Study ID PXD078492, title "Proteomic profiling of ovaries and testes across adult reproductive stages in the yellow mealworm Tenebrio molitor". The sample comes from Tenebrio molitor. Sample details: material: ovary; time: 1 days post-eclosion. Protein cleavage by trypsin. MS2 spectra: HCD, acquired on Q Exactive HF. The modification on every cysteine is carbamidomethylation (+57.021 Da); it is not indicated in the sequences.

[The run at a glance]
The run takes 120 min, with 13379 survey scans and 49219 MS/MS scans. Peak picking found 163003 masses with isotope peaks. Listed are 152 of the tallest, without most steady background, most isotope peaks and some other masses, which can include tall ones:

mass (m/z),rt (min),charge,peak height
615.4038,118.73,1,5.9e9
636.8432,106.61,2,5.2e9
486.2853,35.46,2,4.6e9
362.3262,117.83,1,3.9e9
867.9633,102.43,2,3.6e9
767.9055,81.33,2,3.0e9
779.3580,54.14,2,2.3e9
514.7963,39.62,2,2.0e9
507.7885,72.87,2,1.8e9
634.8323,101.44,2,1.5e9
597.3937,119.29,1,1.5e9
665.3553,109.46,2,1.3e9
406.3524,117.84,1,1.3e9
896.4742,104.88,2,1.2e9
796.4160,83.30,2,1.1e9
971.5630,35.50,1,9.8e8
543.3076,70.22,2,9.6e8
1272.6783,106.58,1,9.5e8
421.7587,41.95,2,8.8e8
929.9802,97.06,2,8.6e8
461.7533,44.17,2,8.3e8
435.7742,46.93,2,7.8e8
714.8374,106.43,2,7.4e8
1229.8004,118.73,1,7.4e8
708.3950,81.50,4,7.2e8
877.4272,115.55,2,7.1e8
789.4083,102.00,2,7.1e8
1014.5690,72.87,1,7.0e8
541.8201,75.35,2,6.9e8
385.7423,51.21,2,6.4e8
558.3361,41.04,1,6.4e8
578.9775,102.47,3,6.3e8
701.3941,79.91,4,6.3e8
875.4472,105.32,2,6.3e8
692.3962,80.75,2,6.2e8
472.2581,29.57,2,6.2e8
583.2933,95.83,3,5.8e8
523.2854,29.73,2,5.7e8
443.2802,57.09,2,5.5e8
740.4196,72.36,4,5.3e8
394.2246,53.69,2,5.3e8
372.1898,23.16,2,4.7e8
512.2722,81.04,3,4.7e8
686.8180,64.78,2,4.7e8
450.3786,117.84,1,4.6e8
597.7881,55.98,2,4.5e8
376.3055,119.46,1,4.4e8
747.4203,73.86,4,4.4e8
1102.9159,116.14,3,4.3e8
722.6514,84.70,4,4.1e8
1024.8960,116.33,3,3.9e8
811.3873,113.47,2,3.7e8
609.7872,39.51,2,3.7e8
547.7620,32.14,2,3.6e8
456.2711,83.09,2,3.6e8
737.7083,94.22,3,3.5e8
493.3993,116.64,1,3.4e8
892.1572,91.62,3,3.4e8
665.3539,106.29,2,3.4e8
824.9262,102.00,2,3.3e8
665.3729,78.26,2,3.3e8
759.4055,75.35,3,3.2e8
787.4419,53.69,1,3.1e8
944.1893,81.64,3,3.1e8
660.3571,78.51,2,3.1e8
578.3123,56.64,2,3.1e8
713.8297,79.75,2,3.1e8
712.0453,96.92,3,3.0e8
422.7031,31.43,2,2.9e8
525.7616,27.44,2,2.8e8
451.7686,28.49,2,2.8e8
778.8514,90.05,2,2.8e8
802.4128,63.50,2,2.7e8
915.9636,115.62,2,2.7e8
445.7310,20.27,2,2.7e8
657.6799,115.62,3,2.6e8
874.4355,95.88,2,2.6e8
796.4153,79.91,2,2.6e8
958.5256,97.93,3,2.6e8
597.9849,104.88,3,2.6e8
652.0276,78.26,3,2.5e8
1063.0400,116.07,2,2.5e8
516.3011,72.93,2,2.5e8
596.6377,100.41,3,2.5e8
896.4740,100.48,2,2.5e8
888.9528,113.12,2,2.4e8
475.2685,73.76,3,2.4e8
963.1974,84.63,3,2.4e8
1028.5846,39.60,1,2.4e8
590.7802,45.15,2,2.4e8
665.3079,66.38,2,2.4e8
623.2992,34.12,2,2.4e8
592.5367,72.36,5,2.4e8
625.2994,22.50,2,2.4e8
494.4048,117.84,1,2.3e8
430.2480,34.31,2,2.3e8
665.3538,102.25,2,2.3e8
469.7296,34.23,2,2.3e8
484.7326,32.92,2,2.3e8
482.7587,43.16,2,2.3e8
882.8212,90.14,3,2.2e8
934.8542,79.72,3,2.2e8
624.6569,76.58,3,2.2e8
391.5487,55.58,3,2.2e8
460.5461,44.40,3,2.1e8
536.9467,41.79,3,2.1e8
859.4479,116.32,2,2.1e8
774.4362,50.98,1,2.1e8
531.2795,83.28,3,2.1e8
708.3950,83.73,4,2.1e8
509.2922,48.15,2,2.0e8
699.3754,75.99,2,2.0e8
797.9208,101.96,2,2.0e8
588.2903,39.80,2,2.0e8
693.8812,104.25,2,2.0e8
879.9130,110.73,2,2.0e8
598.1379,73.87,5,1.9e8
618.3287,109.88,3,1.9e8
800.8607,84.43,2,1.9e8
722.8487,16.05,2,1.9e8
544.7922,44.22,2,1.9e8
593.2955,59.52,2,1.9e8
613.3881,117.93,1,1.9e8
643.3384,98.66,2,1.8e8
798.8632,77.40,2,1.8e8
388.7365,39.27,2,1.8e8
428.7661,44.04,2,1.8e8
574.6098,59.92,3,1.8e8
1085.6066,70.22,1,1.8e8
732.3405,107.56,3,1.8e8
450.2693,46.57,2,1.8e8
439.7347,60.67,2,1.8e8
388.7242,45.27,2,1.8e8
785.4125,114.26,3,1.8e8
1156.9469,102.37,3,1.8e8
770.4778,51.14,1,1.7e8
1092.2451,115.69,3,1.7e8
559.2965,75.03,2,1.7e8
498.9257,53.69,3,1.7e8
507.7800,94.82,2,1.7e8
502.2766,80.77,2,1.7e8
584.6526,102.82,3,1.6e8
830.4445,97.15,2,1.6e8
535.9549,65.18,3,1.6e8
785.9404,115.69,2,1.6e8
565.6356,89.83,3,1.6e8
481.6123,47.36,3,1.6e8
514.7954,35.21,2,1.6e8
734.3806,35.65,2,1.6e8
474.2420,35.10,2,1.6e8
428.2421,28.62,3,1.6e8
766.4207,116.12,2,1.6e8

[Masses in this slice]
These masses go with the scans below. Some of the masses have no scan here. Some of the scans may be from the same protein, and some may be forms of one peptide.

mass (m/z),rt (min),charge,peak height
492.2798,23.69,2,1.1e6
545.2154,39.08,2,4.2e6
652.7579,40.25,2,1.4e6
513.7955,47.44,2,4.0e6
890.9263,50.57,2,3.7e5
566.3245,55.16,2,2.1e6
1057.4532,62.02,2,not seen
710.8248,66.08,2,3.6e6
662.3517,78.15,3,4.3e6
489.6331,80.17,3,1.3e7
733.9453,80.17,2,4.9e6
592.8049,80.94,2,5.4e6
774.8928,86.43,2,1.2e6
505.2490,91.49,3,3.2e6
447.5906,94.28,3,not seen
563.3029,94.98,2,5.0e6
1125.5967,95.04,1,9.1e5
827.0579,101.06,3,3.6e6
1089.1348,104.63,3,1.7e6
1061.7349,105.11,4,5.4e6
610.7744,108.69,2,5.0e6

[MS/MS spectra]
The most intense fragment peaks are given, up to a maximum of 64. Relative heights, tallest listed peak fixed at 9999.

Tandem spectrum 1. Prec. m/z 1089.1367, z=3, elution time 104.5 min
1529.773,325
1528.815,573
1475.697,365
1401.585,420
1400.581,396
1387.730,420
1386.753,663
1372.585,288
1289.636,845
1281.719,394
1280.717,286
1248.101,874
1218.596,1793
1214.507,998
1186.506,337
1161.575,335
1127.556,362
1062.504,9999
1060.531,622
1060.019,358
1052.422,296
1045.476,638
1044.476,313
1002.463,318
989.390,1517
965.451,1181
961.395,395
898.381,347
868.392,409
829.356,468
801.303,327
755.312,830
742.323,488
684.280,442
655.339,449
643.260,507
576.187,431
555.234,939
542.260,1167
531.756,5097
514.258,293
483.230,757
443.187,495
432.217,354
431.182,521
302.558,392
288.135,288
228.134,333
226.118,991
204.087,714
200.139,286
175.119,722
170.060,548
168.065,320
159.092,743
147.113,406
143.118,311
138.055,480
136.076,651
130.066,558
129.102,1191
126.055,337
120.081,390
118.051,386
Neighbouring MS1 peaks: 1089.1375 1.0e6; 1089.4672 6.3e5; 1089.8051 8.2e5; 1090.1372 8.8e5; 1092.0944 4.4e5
Interpreted peaks:
136.076,immonium Y
159.092,immonium W
175.119,y1
226.118,internal PQ
228.134,internal AGV
431.182,b3
483.230,y8^2
531.756,y9^2
555.234,y4
643.260,b5
684.280,y5
742.323,b6
755.312,y6
829.356,b7
868.392,y7
961.395,a8
965.451,y8
989.390,b8
1045.476,y9-17
1052.422,b18^2
1062.504,y9
1161.575,y10
1186.506,a10
1214.507,b10
1218.596,y11
1289.636,y12
1372.585,a11
1400.581,b11
1401.585,b11 13C
1475.697,y13
Interpretation: CNRPDVSCPQWGCGDWAGVPPLAEGCYR via the M+1 peak (prob. 0.99)

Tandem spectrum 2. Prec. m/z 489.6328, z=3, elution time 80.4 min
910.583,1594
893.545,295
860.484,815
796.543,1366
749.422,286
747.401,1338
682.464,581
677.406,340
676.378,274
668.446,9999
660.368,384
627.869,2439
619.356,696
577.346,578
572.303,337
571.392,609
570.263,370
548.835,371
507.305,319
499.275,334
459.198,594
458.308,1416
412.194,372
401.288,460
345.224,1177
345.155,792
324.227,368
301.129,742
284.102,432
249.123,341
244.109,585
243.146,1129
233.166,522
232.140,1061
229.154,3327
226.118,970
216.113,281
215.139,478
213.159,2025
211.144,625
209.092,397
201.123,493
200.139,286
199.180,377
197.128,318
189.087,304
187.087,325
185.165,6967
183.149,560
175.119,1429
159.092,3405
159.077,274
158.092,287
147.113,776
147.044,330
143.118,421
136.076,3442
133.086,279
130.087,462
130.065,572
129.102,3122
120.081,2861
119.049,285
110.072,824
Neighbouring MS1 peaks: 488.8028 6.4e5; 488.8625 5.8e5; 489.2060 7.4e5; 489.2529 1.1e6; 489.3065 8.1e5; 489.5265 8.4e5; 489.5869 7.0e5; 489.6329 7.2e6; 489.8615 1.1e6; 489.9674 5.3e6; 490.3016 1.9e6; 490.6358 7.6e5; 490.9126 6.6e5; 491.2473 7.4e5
Interpreted peaks:
158.092,y1-17
159.077,internal TG
159.092,immonium W
175.119,y1
183.149,internal PI-28
185.165,a2
201.123,internal VT
211.144,internal PI
213.159,b2
216.113,internal GW-28
232.140,y2
243.146,internal NK
244.109,internal GW
301.129,internal WN
324.227,internal PII
345.155,internal TGW
345.224,y3
458.308,y4
459.198,internal TGWN
548.835,y9^2
571.392,y5
577.346,y10^2
619.356,y11-17^2
627.869,y11^2
668.446,y6
677.406,y12^2
796.543,y7
910.583,y8
Interpretation: LVTGWNKPIIIGR (prob. 0.99)

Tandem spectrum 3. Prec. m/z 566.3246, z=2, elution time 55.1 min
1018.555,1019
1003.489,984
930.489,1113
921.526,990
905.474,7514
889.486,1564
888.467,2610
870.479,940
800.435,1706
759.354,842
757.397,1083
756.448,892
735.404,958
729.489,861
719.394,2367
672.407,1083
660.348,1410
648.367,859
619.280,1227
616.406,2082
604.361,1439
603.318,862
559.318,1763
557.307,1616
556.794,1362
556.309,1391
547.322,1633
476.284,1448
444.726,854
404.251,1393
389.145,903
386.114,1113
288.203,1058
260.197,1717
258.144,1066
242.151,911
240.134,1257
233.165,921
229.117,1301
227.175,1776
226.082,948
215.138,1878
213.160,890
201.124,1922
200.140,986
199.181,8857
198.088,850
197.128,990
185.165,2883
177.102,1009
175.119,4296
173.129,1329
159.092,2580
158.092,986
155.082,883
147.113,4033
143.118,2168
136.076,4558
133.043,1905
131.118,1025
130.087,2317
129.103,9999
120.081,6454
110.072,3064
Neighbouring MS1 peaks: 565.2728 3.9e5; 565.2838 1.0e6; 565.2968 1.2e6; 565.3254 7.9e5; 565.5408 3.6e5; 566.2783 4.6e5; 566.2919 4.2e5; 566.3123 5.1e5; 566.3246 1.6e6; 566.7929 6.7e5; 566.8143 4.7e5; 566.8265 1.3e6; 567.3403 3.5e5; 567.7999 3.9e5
Interpreted peaks:
129.103,y1-18
130.087,y1-17
147.113,y1
159.092,immonium W
199.181,a2
227.175,b2
258.144,y2-18
389.145,internal WDS
404.251,y3
444.726,y7-17^2
604.361,y5
719.394,y6
905.474,y7
1018.555,y8
Interpretation: IIWDSIKEK (prob. 0.95)

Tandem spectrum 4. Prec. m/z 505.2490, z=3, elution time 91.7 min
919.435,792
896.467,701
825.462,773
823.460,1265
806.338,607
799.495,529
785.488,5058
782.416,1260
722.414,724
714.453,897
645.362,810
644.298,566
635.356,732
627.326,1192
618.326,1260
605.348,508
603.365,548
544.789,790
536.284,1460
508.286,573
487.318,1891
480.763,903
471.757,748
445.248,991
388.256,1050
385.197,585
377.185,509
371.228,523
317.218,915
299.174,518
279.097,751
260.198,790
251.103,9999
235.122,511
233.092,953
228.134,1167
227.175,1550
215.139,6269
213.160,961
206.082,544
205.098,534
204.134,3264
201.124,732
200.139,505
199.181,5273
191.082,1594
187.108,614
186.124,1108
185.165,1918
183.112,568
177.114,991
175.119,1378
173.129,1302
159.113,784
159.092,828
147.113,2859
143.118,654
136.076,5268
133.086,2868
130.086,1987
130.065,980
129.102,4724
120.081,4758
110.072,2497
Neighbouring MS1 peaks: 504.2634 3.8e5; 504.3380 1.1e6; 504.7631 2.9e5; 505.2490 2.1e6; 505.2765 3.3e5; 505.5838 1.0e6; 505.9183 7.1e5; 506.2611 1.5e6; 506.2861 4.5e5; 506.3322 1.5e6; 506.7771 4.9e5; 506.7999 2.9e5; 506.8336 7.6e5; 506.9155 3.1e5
Interpreted peaks:
110.072,immonium H
120.081,immonium F
129.102,y1-18
130.086,y1-17
136.076,immonium Y
147.113,y1
159.113,y3^2
186.124,y2-18
187.108,y2-17
199.181,internal LL-28
204.134,y2
205.098,internal FG
227.175,internal LL
251.103,a2
279.097,b2
317.218,y3
471.757,y8-18^2
480.763,y8^2
536.284,y10-17^2
544.789,y10^2
618.326,y11^2
722.414,y6
823.460,y7
Interpretation: DYFGAHTYELLGK (prob. 0.99)

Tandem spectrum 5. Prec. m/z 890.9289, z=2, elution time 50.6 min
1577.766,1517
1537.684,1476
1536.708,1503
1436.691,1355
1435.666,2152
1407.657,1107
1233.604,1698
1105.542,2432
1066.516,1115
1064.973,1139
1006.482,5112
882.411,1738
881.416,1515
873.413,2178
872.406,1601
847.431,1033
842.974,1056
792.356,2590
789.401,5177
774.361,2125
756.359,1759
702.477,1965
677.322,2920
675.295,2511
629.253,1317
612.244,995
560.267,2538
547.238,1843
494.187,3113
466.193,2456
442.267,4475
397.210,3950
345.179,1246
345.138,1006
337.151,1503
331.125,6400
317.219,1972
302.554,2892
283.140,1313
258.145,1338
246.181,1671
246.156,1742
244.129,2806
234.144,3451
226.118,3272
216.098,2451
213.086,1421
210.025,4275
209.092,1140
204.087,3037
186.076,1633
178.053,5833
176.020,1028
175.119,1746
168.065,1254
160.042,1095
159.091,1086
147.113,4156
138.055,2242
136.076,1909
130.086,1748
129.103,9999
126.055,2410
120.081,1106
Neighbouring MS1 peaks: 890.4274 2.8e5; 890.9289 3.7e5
Interpreted peaks:
129.103,y1-18
130.086,y1-17
147.113,y1
226.118,b2-18
244.129,b2
246.181,y2
317.219,y3
331.125,internal SDQ
345.179,b3
442.267,internal QVTI
547.238,b5
675.295,b6
677.322,y6
756.359,b7-18
774.361,b7
792.356,y7
881.416,precursor-18^2
1006.482,y9
1105.542,y10
1233.604,y11
1435.666,y13
1536.708,y14
Interpretation: DKTSDQVTIDCAEAVK via the M+1 peak (prob. 0.99)

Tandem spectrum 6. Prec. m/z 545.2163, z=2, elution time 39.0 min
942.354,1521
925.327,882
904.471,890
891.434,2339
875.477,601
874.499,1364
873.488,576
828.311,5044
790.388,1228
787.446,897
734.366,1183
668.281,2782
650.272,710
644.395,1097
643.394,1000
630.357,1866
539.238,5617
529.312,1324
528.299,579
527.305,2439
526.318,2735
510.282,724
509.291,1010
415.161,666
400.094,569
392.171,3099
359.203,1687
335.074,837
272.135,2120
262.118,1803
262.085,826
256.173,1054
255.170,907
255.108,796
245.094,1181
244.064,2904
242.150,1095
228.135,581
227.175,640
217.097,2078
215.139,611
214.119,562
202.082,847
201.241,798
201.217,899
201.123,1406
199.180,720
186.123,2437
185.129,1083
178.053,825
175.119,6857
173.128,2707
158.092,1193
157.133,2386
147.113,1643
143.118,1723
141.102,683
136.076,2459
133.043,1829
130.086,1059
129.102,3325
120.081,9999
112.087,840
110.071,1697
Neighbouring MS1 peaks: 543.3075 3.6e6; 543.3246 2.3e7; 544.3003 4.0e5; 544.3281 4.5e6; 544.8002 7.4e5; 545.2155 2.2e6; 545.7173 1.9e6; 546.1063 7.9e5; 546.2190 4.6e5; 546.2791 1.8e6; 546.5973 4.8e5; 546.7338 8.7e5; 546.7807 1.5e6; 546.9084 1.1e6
Interpreted peaks:
112.087,immonium R-17
120.081,immonium F
133.043,immonium C(cam)
158.092,y1-17
175.119,y1
245.094,b2-17
262.118,b2
392.171,y3
539.238,y4
650.272,y5-18
668.281,y5
828.311,y6
925.327,y7-17
942.354,y7
Interpretation: FNCEFGCR (prob. 0.99)

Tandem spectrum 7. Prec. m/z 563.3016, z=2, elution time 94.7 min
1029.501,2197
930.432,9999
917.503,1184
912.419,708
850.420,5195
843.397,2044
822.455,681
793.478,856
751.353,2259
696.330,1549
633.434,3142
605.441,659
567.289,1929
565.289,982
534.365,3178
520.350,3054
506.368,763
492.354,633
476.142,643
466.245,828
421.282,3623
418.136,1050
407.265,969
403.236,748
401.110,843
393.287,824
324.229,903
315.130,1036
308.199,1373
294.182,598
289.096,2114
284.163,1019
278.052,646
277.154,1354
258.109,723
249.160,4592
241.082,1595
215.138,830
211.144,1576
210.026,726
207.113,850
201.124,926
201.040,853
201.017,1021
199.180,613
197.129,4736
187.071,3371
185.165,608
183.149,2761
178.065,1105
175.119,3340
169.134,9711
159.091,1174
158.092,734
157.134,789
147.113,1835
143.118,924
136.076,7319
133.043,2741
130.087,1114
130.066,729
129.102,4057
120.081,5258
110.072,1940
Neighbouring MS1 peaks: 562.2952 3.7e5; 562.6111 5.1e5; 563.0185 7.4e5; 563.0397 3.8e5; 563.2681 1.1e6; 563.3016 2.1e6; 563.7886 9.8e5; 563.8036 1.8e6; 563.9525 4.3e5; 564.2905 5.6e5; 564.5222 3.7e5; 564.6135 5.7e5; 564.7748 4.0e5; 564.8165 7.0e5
Interpreted peaks:
133.043,immonium C(cam)
169.134,a2
187.071,y2-18
197.129,b2
294.182,b3
308.199,internal PPL
315.130,y3-18
324.229,internal PLL
407.265,b4
421.282,internal PPLL
476.142,y4-17
492.354,a5
520.350,b5
534.365,internal PPLLI
605.441,a6
633.434,b6
Interpretation: VPPLLICQEG (prob. 0.99)

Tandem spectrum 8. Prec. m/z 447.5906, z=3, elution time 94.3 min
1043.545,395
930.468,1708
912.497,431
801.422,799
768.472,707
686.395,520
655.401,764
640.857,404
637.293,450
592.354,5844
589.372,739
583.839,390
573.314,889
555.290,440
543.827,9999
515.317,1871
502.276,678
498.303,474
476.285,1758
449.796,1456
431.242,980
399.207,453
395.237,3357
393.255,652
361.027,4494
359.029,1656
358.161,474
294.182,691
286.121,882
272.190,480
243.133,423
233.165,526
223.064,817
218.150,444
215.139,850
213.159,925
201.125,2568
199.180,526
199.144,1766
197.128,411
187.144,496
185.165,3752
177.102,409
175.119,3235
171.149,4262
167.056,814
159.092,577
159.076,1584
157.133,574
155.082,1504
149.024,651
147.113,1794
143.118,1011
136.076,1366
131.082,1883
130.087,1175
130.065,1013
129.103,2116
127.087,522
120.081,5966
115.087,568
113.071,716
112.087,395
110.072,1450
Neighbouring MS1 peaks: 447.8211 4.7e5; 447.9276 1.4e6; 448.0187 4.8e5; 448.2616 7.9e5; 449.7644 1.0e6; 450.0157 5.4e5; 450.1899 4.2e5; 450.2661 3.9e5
Interpreted peaks:
110.072,immonium H
120.081,immonium F
129.103,y1-18
130.087,y1-17
147.113,y1
171.149,a2
199.144,b2
243.133,y4-17^2
294.182,y2
358.161,internal IED
431.242,y3
502.276,y4
573.314,y5
686.395,y6
801.422,y7
930.468,y8
1043.545,y9
Interpretation: VVVIEDLAAHFK (prob. 0.99)

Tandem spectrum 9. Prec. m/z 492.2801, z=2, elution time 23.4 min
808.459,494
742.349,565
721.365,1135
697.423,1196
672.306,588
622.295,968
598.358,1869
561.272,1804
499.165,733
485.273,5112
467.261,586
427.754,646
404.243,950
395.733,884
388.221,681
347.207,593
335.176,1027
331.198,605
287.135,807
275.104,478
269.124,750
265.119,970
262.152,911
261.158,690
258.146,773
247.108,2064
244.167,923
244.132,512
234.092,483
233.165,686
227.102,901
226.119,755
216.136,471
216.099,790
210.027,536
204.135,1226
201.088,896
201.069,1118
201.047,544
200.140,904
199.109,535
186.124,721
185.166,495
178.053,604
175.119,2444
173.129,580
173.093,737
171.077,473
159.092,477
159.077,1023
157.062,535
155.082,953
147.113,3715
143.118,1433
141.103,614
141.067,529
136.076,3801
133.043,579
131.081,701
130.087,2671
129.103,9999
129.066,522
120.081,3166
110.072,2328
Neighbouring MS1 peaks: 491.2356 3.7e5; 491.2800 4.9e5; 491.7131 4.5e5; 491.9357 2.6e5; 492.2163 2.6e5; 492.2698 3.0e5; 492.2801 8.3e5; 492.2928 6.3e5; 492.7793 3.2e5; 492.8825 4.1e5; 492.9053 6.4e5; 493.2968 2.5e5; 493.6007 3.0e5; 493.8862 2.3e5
Interpreted peaks:
129.103,y1-18
130.087,y1-17
131.081,a2
141.067,b2-18
147.113,y1
159.077,b2
216.136,y2-18
269.124,b3-18
287.135,b3
331.198,y3
388.221,y4
404.243,y8-18^2
467.261,y5-18
485.273,y5
598.358,y6
697.423,y7
808.459,y8-17
Interpretation: ASQVLPGPSK (prob. 0.99)

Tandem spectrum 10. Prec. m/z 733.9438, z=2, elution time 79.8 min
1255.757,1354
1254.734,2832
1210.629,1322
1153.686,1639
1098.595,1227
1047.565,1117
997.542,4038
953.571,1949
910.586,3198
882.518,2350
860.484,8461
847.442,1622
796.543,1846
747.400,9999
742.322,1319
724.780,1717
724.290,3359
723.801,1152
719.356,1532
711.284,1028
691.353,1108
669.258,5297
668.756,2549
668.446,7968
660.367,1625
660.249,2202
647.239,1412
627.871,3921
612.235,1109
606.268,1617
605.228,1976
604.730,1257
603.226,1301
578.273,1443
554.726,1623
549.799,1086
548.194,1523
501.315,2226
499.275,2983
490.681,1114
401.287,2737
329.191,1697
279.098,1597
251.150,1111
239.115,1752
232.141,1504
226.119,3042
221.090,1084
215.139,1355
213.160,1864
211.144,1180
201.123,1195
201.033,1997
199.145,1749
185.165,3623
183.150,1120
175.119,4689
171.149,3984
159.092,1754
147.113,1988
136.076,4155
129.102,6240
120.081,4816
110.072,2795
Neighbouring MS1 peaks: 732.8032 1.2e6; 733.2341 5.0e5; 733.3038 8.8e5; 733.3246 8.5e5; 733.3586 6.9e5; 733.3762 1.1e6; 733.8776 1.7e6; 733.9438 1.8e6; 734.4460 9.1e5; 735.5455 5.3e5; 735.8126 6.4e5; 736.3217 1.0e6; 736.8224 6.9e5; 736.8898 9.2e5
Same neutral mass as scan 2, at another charge. Shared peaks include scan 2's b2, y1, y2, y6, y7, y8 and y11^2.
Interpreted peaks:
159.092,immonium W
175.119,y1
185.165,a2
213.160,b2
232.141,y2
627.871,y11^2
668.446,y6
796.543,y7
910.586,y8
1153.686,y10
1254.734,y11
Interpretation: LVTGWNKPIIIGR (prob. 0.99)
Probable second peptide in the scan: YGFTHLSSGDLLR/2 at m/z 733.38, with y3 401.287, b5 606.268, y6 660.367, b6 719.356, y7 747.400, y8 860.484, y9 997.542, y10 1098.595

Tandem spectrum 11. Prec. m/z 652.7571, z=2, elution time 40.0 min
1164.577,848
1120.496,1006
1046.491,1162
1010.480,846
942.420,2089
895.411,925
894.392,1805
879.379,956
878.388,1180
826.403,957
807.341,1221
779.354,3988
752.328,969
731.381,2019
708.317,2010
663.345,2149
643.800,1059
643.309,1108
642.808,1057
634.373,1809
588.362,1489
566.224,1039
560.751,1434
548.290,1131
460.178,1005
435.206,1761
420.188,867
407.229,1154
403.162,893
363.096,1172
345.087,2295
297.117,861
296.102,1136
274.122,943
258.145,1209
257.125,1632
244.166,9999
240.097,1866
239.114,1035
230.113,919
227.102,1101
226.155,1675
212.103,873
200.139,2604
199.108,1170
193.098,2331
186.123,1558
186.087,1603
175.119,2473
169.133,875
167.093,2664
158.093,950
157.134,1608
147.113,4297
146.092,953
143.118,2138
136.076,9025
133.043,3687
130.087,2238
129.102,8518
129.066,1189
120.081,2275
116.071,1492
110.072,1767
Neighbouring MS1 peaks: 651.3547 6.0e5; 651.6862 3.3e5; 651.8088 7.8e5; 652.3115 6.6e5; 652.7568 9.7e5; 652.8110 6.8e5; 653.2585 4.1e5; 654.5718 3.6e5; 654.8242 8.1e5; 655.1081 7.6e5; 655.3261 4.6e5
Interpreted peaks:
129.102,y1-18
130.087,y1-17
133.043,immonium C(cam)
136.076,immonium Y
147.113,y1
258.145,y2-17
345.087,b3-18
363.096,b3
435.206,y3
548.290,y4
708.317,y5
779.354,y6
942.420,y7
Interpretation: DSCYACLCQK (prob. 0.99)

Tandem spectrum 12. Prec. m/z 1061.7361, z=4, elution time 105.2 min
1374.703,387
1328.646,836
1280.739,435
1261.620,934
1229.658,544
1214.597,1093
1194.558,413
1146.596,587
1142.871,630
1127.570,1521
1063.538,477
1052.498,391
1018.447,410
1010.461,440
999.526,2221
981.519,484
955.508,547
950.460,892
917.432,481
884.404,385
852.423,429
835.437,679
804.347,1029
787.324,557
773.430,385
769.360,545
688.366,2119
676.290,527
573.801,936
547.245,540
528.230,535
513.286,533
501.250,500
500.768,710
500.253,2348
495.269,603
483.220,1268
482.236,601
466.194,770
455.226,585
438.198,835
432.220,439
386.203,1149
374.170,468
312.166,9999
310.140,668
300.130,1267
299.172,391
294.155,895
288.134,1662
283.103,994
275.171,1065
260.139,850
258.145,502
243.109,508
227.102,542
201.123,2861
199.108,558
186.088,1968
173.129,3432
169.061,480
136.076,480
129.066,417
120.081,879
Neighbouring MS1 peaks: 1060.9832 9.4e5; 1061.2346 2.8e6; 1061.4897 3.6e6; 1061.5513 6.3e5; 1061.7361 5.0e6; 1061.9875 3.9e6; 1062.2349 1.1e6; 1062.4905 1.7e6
Interpreted peaks: nothing assigned
Interpretation: unidentified
Seems to contain ions of: TWYDDLNSPLIQEDGNNK/2 at m/z 1061.49, with b2 288.134, y4 432.220, y5 547.245, y6 676.290, y7 804.347, y8 917.432, y10 1127.570, y11 1214.597, y12 1328.646

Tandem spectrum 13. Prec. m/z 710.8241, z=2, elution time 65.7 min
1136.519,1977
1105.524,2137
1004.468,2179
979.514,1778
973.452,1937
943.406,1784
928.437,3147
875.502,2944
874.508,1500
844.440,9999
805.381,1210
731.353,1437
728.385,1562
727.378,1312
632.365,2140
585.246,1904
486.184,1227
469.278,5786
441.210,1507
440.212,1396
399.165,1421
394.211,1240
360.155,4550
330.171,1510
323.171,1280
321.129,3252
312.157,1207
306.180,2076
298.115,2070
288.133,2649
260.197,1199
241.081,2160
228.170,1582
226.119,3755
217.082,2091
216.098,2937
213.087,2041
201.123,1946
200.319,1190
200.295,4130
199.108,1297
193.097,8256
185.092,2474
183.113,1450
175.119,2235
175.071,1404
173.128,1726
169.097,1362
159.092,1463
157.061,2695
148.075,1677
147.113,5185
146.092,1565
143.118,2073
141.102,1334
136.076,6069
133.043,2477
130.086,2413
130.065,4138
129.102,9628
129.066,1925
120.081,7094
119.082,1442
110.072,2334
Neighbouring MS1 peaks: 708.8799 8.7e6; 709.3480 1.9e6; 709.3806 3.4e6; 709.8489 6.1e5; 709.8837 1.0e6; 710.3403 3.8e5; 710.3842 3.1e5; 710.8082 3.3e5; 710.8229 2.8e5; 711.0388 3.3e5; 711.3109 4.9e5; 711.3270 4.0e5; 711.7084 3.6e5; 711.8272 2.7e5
Interpreted peaks:
129.102,y1-18
130.086,y1-17
133.043,immonium C(cam)
147.113,y1
159.092,immonium W
260.197,y2
288.133,a2
298.115,b2-18
399.165,b3-18
632.365,y6
844.440,y8
1004.468,y9
1105.524,y10
Interpretation: EWTCPDGSEVIK (prob. 0.99)

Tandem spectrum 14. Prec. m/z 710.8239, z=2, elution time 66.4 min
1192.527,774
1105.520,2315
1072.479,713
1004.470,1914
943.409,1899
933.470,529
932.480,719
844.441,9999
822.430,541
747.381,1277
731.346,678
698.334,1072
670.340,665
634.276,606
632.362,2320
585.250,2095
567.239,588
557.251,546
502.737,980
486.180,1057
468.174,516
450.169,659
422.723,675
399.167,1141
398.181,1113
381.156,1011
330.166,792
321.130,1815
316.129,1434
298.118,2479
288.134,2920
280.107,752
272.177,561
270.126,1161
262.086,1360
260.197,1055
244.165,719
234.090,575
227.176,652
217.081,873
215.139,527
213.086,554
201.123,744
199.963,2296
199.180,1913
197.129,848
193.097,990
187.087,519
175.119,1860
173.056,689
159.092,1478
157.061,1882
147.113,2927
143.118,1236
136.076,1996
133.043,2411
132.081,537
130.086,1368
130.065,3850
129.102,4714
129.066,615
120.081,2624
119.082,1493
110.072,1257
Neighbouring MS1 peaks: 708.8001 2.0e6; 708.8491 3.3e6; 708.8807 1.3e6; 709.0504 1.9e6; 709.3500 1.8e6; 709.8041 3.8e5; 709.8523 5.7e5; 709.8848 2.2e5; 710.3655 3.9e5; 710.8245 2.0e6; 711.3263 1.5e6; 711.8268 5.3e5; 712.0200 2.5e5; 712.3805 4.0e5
Same precursor as scan 13. Recurring here: that scan's y1, y2, y6, y8, y9 and y10.
Interpreted peaks:
129.102,y1-18
130.086,y1-17
133.043,immonium C(cam)
147.113,y1
159.092,immonium W
260.197,y2
288.134,a2
298.118,b2-18
316.129,b2
399.167,b3-18
422.723,y8^2
486.180,internal PDGSE
502.737,y9^2
585.250,internal PDGSEV
632.362,y6
747.381,y7
844.441,y8
1004.470,y9
1105.520,y10
Interpretation: EWTCPDGSEVIK (prob. 0.99)

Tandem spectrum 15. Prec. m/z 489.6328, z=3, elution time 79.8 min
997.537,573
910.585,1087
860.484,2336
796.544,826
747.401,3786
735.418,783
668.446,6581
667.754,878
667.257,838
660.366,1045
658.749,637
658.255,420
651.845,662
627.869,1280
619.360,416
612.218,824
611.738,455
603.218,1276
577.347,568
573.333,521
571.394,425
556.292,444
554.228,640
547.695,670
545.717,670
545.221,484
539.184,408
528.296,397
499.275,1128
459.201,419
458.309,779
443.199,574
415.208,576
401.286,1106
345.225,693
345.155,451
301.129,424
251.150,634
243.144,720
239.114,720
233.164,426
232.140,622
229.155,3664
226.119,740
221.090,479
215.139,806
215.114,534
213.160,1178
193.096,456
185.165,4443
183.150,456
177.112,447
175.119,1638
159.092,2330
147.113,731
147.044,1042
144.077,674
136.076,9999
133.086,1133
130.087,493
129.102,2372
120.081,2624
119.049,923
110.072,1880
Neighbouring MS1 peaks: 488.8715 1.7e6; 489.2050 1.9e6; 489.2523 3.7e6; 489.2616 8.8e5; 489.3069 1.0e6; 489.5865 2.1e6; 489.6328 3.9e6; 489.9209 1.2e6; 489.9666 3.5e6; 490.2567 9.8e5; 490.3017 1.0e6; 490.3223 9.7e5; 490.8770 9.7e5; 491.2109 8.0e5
The same precursor as scan 2. Recurring here: that scan's y3, y4, y5, y6, y7, y8, y10^2 and y11^2.
Interpreted peaks:
159.092,immonium W
175.119,y1
185.165,a2
213.160,b2
215.114,y2-17
232.140,y2
345.155,internal TGW
345.225,y3
458.309,y4
459.201,internal TGWN
571.394,y5
577.347,y10^2
619.360,y11-17^2
627.869,y11^2
668.446,y6
796.544,y7
910.585,y8
Interpretation: LVTGWNKPIIIGR (prob. 0.99)
Probable second peptide in the scan: YGFTHLSSGDLLR/3 at m/z 489.25, with b2 221.090, y3 401.286, y5 573.333, y6 660.366, y7 747.401, y8 860.484, y9 997.537

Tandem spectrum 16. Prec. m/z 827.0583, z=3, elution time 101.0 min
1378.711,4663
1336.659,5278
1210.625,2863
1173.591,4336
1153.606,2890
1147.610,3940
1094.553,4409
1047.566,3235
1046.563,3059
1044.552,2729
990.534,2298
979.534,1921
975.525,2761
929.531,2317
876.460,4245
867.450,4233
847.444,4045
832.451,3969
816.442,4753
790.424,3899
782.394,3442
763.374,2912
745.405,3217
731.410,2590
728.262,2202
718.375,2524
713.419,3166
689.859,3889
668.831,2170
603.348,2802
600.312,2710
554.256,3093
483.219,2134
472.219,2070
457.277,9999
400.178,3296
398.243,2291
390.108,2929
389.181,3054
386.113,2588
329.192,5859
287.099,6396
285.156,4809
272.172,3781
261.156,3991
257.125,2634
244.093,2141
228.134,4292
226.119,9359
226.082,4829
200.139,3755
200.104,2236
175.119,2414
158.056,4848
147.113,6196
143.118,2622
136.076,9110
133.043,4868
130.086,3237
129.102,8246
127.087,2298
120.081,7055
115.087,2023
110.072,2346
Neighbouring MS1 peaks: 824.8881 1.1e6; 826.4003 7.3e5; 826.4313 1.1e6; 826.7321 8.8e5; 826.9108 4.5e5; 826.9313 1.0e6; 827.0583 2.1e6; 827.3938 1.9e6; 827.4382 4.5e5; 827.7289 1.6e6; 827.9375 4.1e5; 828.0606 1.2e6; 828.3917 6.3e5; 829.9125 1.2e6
Interpreted peaks:
129.102,y1-18
130.086,y1-17
133.043,immonium C(cam)
136.076,immonium Y
147.113,y1
226.082,b2-18
244.093,b2
261.156,y2
285.156,internal NLG
386.113,b3-18
390.108,internal NCD
398.243,internal NLGI
457.277,y4
668.831,y11^2
728.262,b6-18
745.405,y6
782.394,y13^2
816.442,y7
867.450,y15^2
929.531,y8
1044.552,y9
1173.591,y10
1336.659,y11
Interpretation: ENCDNLGINIYEDLACKPVNK (prob. 0.99)

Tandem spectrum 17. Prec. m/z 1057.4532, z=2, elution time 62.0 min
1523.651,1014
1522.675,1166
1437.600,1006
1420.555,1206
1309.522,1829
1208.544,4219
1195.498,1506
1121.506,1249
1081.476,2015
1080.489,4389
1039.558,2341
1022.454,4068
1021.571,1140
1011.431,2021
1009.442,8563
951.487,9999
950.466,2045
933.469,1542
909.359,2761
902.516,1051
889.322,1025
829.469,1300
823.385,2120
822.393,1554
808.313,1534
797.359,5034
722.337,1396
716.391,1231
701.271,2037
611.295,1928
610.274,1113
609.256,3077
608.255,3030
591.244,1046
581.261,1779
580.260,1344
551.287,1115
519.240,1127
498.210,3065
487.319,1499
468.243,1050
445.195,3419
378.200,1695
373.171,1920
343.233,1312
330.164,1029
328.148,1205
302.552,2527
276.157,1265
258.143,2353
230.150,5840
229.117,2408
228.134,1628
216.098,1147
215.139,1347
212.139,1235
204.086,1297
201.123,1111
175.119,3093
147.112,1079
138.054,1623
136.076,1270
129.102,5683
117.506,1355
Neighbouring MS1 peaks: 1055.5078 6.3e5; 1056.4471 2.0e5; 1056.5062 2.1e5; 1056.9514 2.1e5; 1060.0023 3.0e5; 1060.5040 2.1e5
Interpreted peaks:
129.102,y1-18
147.112,y1
258.143,y2-18
276.157,y2
519.240,y4
808.313,y6
909.359,y7
1121.506,y9
1208.544,y10
Interpretation: STDQCSNISVLTCENEEK (prob. 0.99)

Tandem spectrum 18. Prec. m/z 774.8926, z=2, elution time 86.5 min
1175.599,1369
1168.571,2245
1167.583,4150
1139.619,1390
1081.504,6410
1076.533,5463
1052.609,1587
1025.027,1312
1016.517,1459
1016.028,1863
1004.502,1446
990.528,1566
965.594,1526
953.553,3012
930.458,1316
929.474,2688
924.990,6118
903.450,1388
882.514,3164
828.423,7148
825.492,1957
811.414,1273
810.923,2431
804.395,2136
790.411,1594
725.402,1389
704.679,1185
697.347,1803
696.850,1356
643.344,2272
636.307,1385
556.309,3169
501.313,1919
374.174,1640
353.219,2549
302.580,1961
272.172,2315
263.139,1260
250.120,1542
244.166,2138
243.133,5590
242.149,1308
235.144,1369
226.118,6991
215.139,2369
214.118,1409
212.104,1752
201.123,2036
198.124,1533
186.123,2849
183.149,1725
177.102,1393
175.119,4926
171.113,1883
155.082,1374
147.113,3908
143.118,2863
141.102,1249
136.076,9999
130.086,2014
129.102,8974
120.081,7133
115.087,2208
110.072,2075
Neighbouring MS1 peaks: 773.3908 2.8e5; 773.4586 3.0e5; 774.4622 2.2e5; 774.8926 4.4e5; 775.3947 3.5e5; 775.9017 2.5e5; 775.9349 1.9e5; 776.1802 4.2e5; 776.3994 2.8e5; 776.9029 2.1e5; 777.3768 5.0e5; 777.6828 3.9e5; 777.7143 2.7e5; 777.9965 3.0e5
Interpreted peaks:
120.081,immonium F
175.119,y1
215.139,a2
243.133,b2
374.174,b3
828.423,y8
929.474,y9
1076.533,y10
1175.599,y11
Interpretation: LEMVFTPSSGEPVR (prob. 0.90)

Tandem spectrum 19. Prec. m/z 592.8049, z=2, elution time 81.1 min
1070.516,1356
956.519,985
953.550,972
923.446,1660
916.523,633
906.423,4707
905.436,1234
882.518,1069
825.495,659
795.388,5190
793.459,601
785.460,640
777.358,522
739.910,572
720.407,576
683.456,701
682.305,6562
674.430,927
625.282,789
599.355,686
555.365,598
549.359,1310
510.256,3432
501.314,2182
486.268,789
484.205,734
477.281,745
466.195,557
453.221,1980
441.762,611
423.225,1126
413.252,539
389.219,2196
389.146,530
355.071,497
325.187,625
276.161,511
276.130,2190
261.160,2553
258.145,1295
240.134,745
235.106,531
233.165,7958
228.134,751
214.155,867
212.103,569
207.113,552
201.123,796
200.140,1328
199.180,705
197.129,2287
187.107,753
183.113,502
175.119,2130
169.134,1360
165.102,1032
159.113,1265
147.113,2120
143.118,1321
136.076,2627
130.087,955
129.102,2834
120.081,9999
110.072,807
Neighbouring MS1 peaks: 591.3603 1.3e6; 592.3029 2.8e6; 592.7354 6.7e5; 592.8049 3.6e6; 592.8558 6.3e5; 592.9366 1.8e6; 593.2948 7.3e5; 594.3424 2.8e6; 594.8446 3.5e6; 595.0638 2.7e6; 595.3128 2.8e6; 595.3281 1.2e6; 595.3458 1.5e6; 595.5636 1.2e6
Interpreted peaks:
120.081,immonium F
129.102,y1-18
130.087,y1-17
147.113,y1
207.113,internal SF-28
233.165,a2
235.106,internal SF
258.145,y2-18
261.160,b2
389.219,b3
423.225,y3
453.221,y8-18^2
510.256,y4
625.282,y5
682.305,y6
795.388,y7
905.436,y8-18
906.423,y8-17
923.446,y8
1070.516,y9
Interpretation: IFQIGDSFEK via the M+1 peak (prob. 0.99)

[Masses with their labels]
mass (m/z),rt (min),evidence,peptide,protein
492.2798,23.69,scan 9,ASQVLPGPSK,"6-phosphogluconate dehydrogenase, decarboxylating (A0A8J6HFD8)"
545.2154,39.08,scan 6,FNCEFGCR,VWFC domain-containing protein (A0A8J6LBP4)
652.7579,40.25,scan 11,DSCYACLCQK,VWFC domain-containing protein (A0A8J6LBP4)
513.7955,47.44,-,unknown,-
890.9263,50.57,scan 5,DKTSDQVTIDCAEAVK via the M+1 peak,Isopropylmalate dehydrogenase-like domain-containing protein (A0A8J6HCV9)
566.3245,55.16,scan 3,IIWDSIKEK,Isopropylmalate dehydrogenase-like domain-containing protein (A0A8J6HCV9)
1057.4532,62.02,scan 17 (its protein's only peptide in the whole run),STDQCSNISVLTCENEEK,Chromo domain-containing protein (A0A8J6L7Z4) (rests on one peptide)
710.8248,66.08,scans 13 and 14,EWTCPDGSEVIK,VWFC domain-containing protein (A0A8J6LBP4)
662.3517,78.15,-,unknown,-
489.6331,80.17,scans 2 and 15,LVTGWNKPIIIGR,Isopropylmalate dehydrogenase-like domain-containing protein (A0A8J6HCV9)
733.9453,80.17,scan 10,LVTGWNKPIIIGR,Isopropylmalate dehydrogenase-like domain-containing protein (A0A8J6HCV9)
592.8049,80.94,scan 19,IFQIGDSFEK via the M+1 peak,VWFC domain-containing protein (A0A8J6LBP4)
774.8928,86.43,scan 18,LEMVFTPSSGEPVR,Isopropylmalate dehydrogenase-like domain-containing protein (A0A8J6HCV9)
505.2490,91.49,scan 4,DYFGAHTYELLGK,"6-phosphogluconate dehydrogenase, decarboxylating (A0A8J6HFD8)"
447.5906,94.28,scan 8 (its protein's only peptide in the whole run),VVVIEDLAAHFK,DDRGK domain-containing protein 1 (A0A8J6L8T1) (rests on one peptide)
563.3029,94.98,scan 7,VPPLLICQEG,VWFC domain-containing protein (A0A8J6LBP4)
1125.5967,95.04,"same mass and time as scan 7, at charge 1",VPPLLICQEG,VWFC domain-containing protein (A0A8J6LBP4)
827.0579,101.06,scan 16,ENCDNLGINIYEDLACKPVNK,VWFC domain-containing protein (A0A8J6LBP4)
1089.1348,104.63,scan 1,CNRPDVSCPQWGCGDWAGVPPLAEGCYR via the M+1 peak,VWFC domain-containing protein (A0A8J6LBP4)
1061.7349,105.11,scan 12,unknown,-
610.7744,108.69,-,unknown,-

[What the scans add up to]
- Scans 1, 6, 7, 11, 13, 14, 16 and 19: 7 peptides of VWFC domain-containing protein (GEV33_008239, A0A8J6LBP4). These scans cover residues 383-403, 443-478, 518-527, 576-587, 603-612 and 629-638 of its 638 residues.
- Scans 2, 3, 5, 10, 15 and 18: 4 peptides of Isopropylmalate dehydrogenase-like domain-containing protein (GEV33_010430, A0A8J6HCV9). These scans cover residues 20-28, 49-64, 119-131 and 151-164 of its 189 residues.
- Scans 4 and 9: 2 peptides of 6-phosphogluconate dehydrogenase, decarboxylating (GEV33_009661, A0A8J6HFD8). These scans cover residues 115-124 and 262-274 of its 297 residues.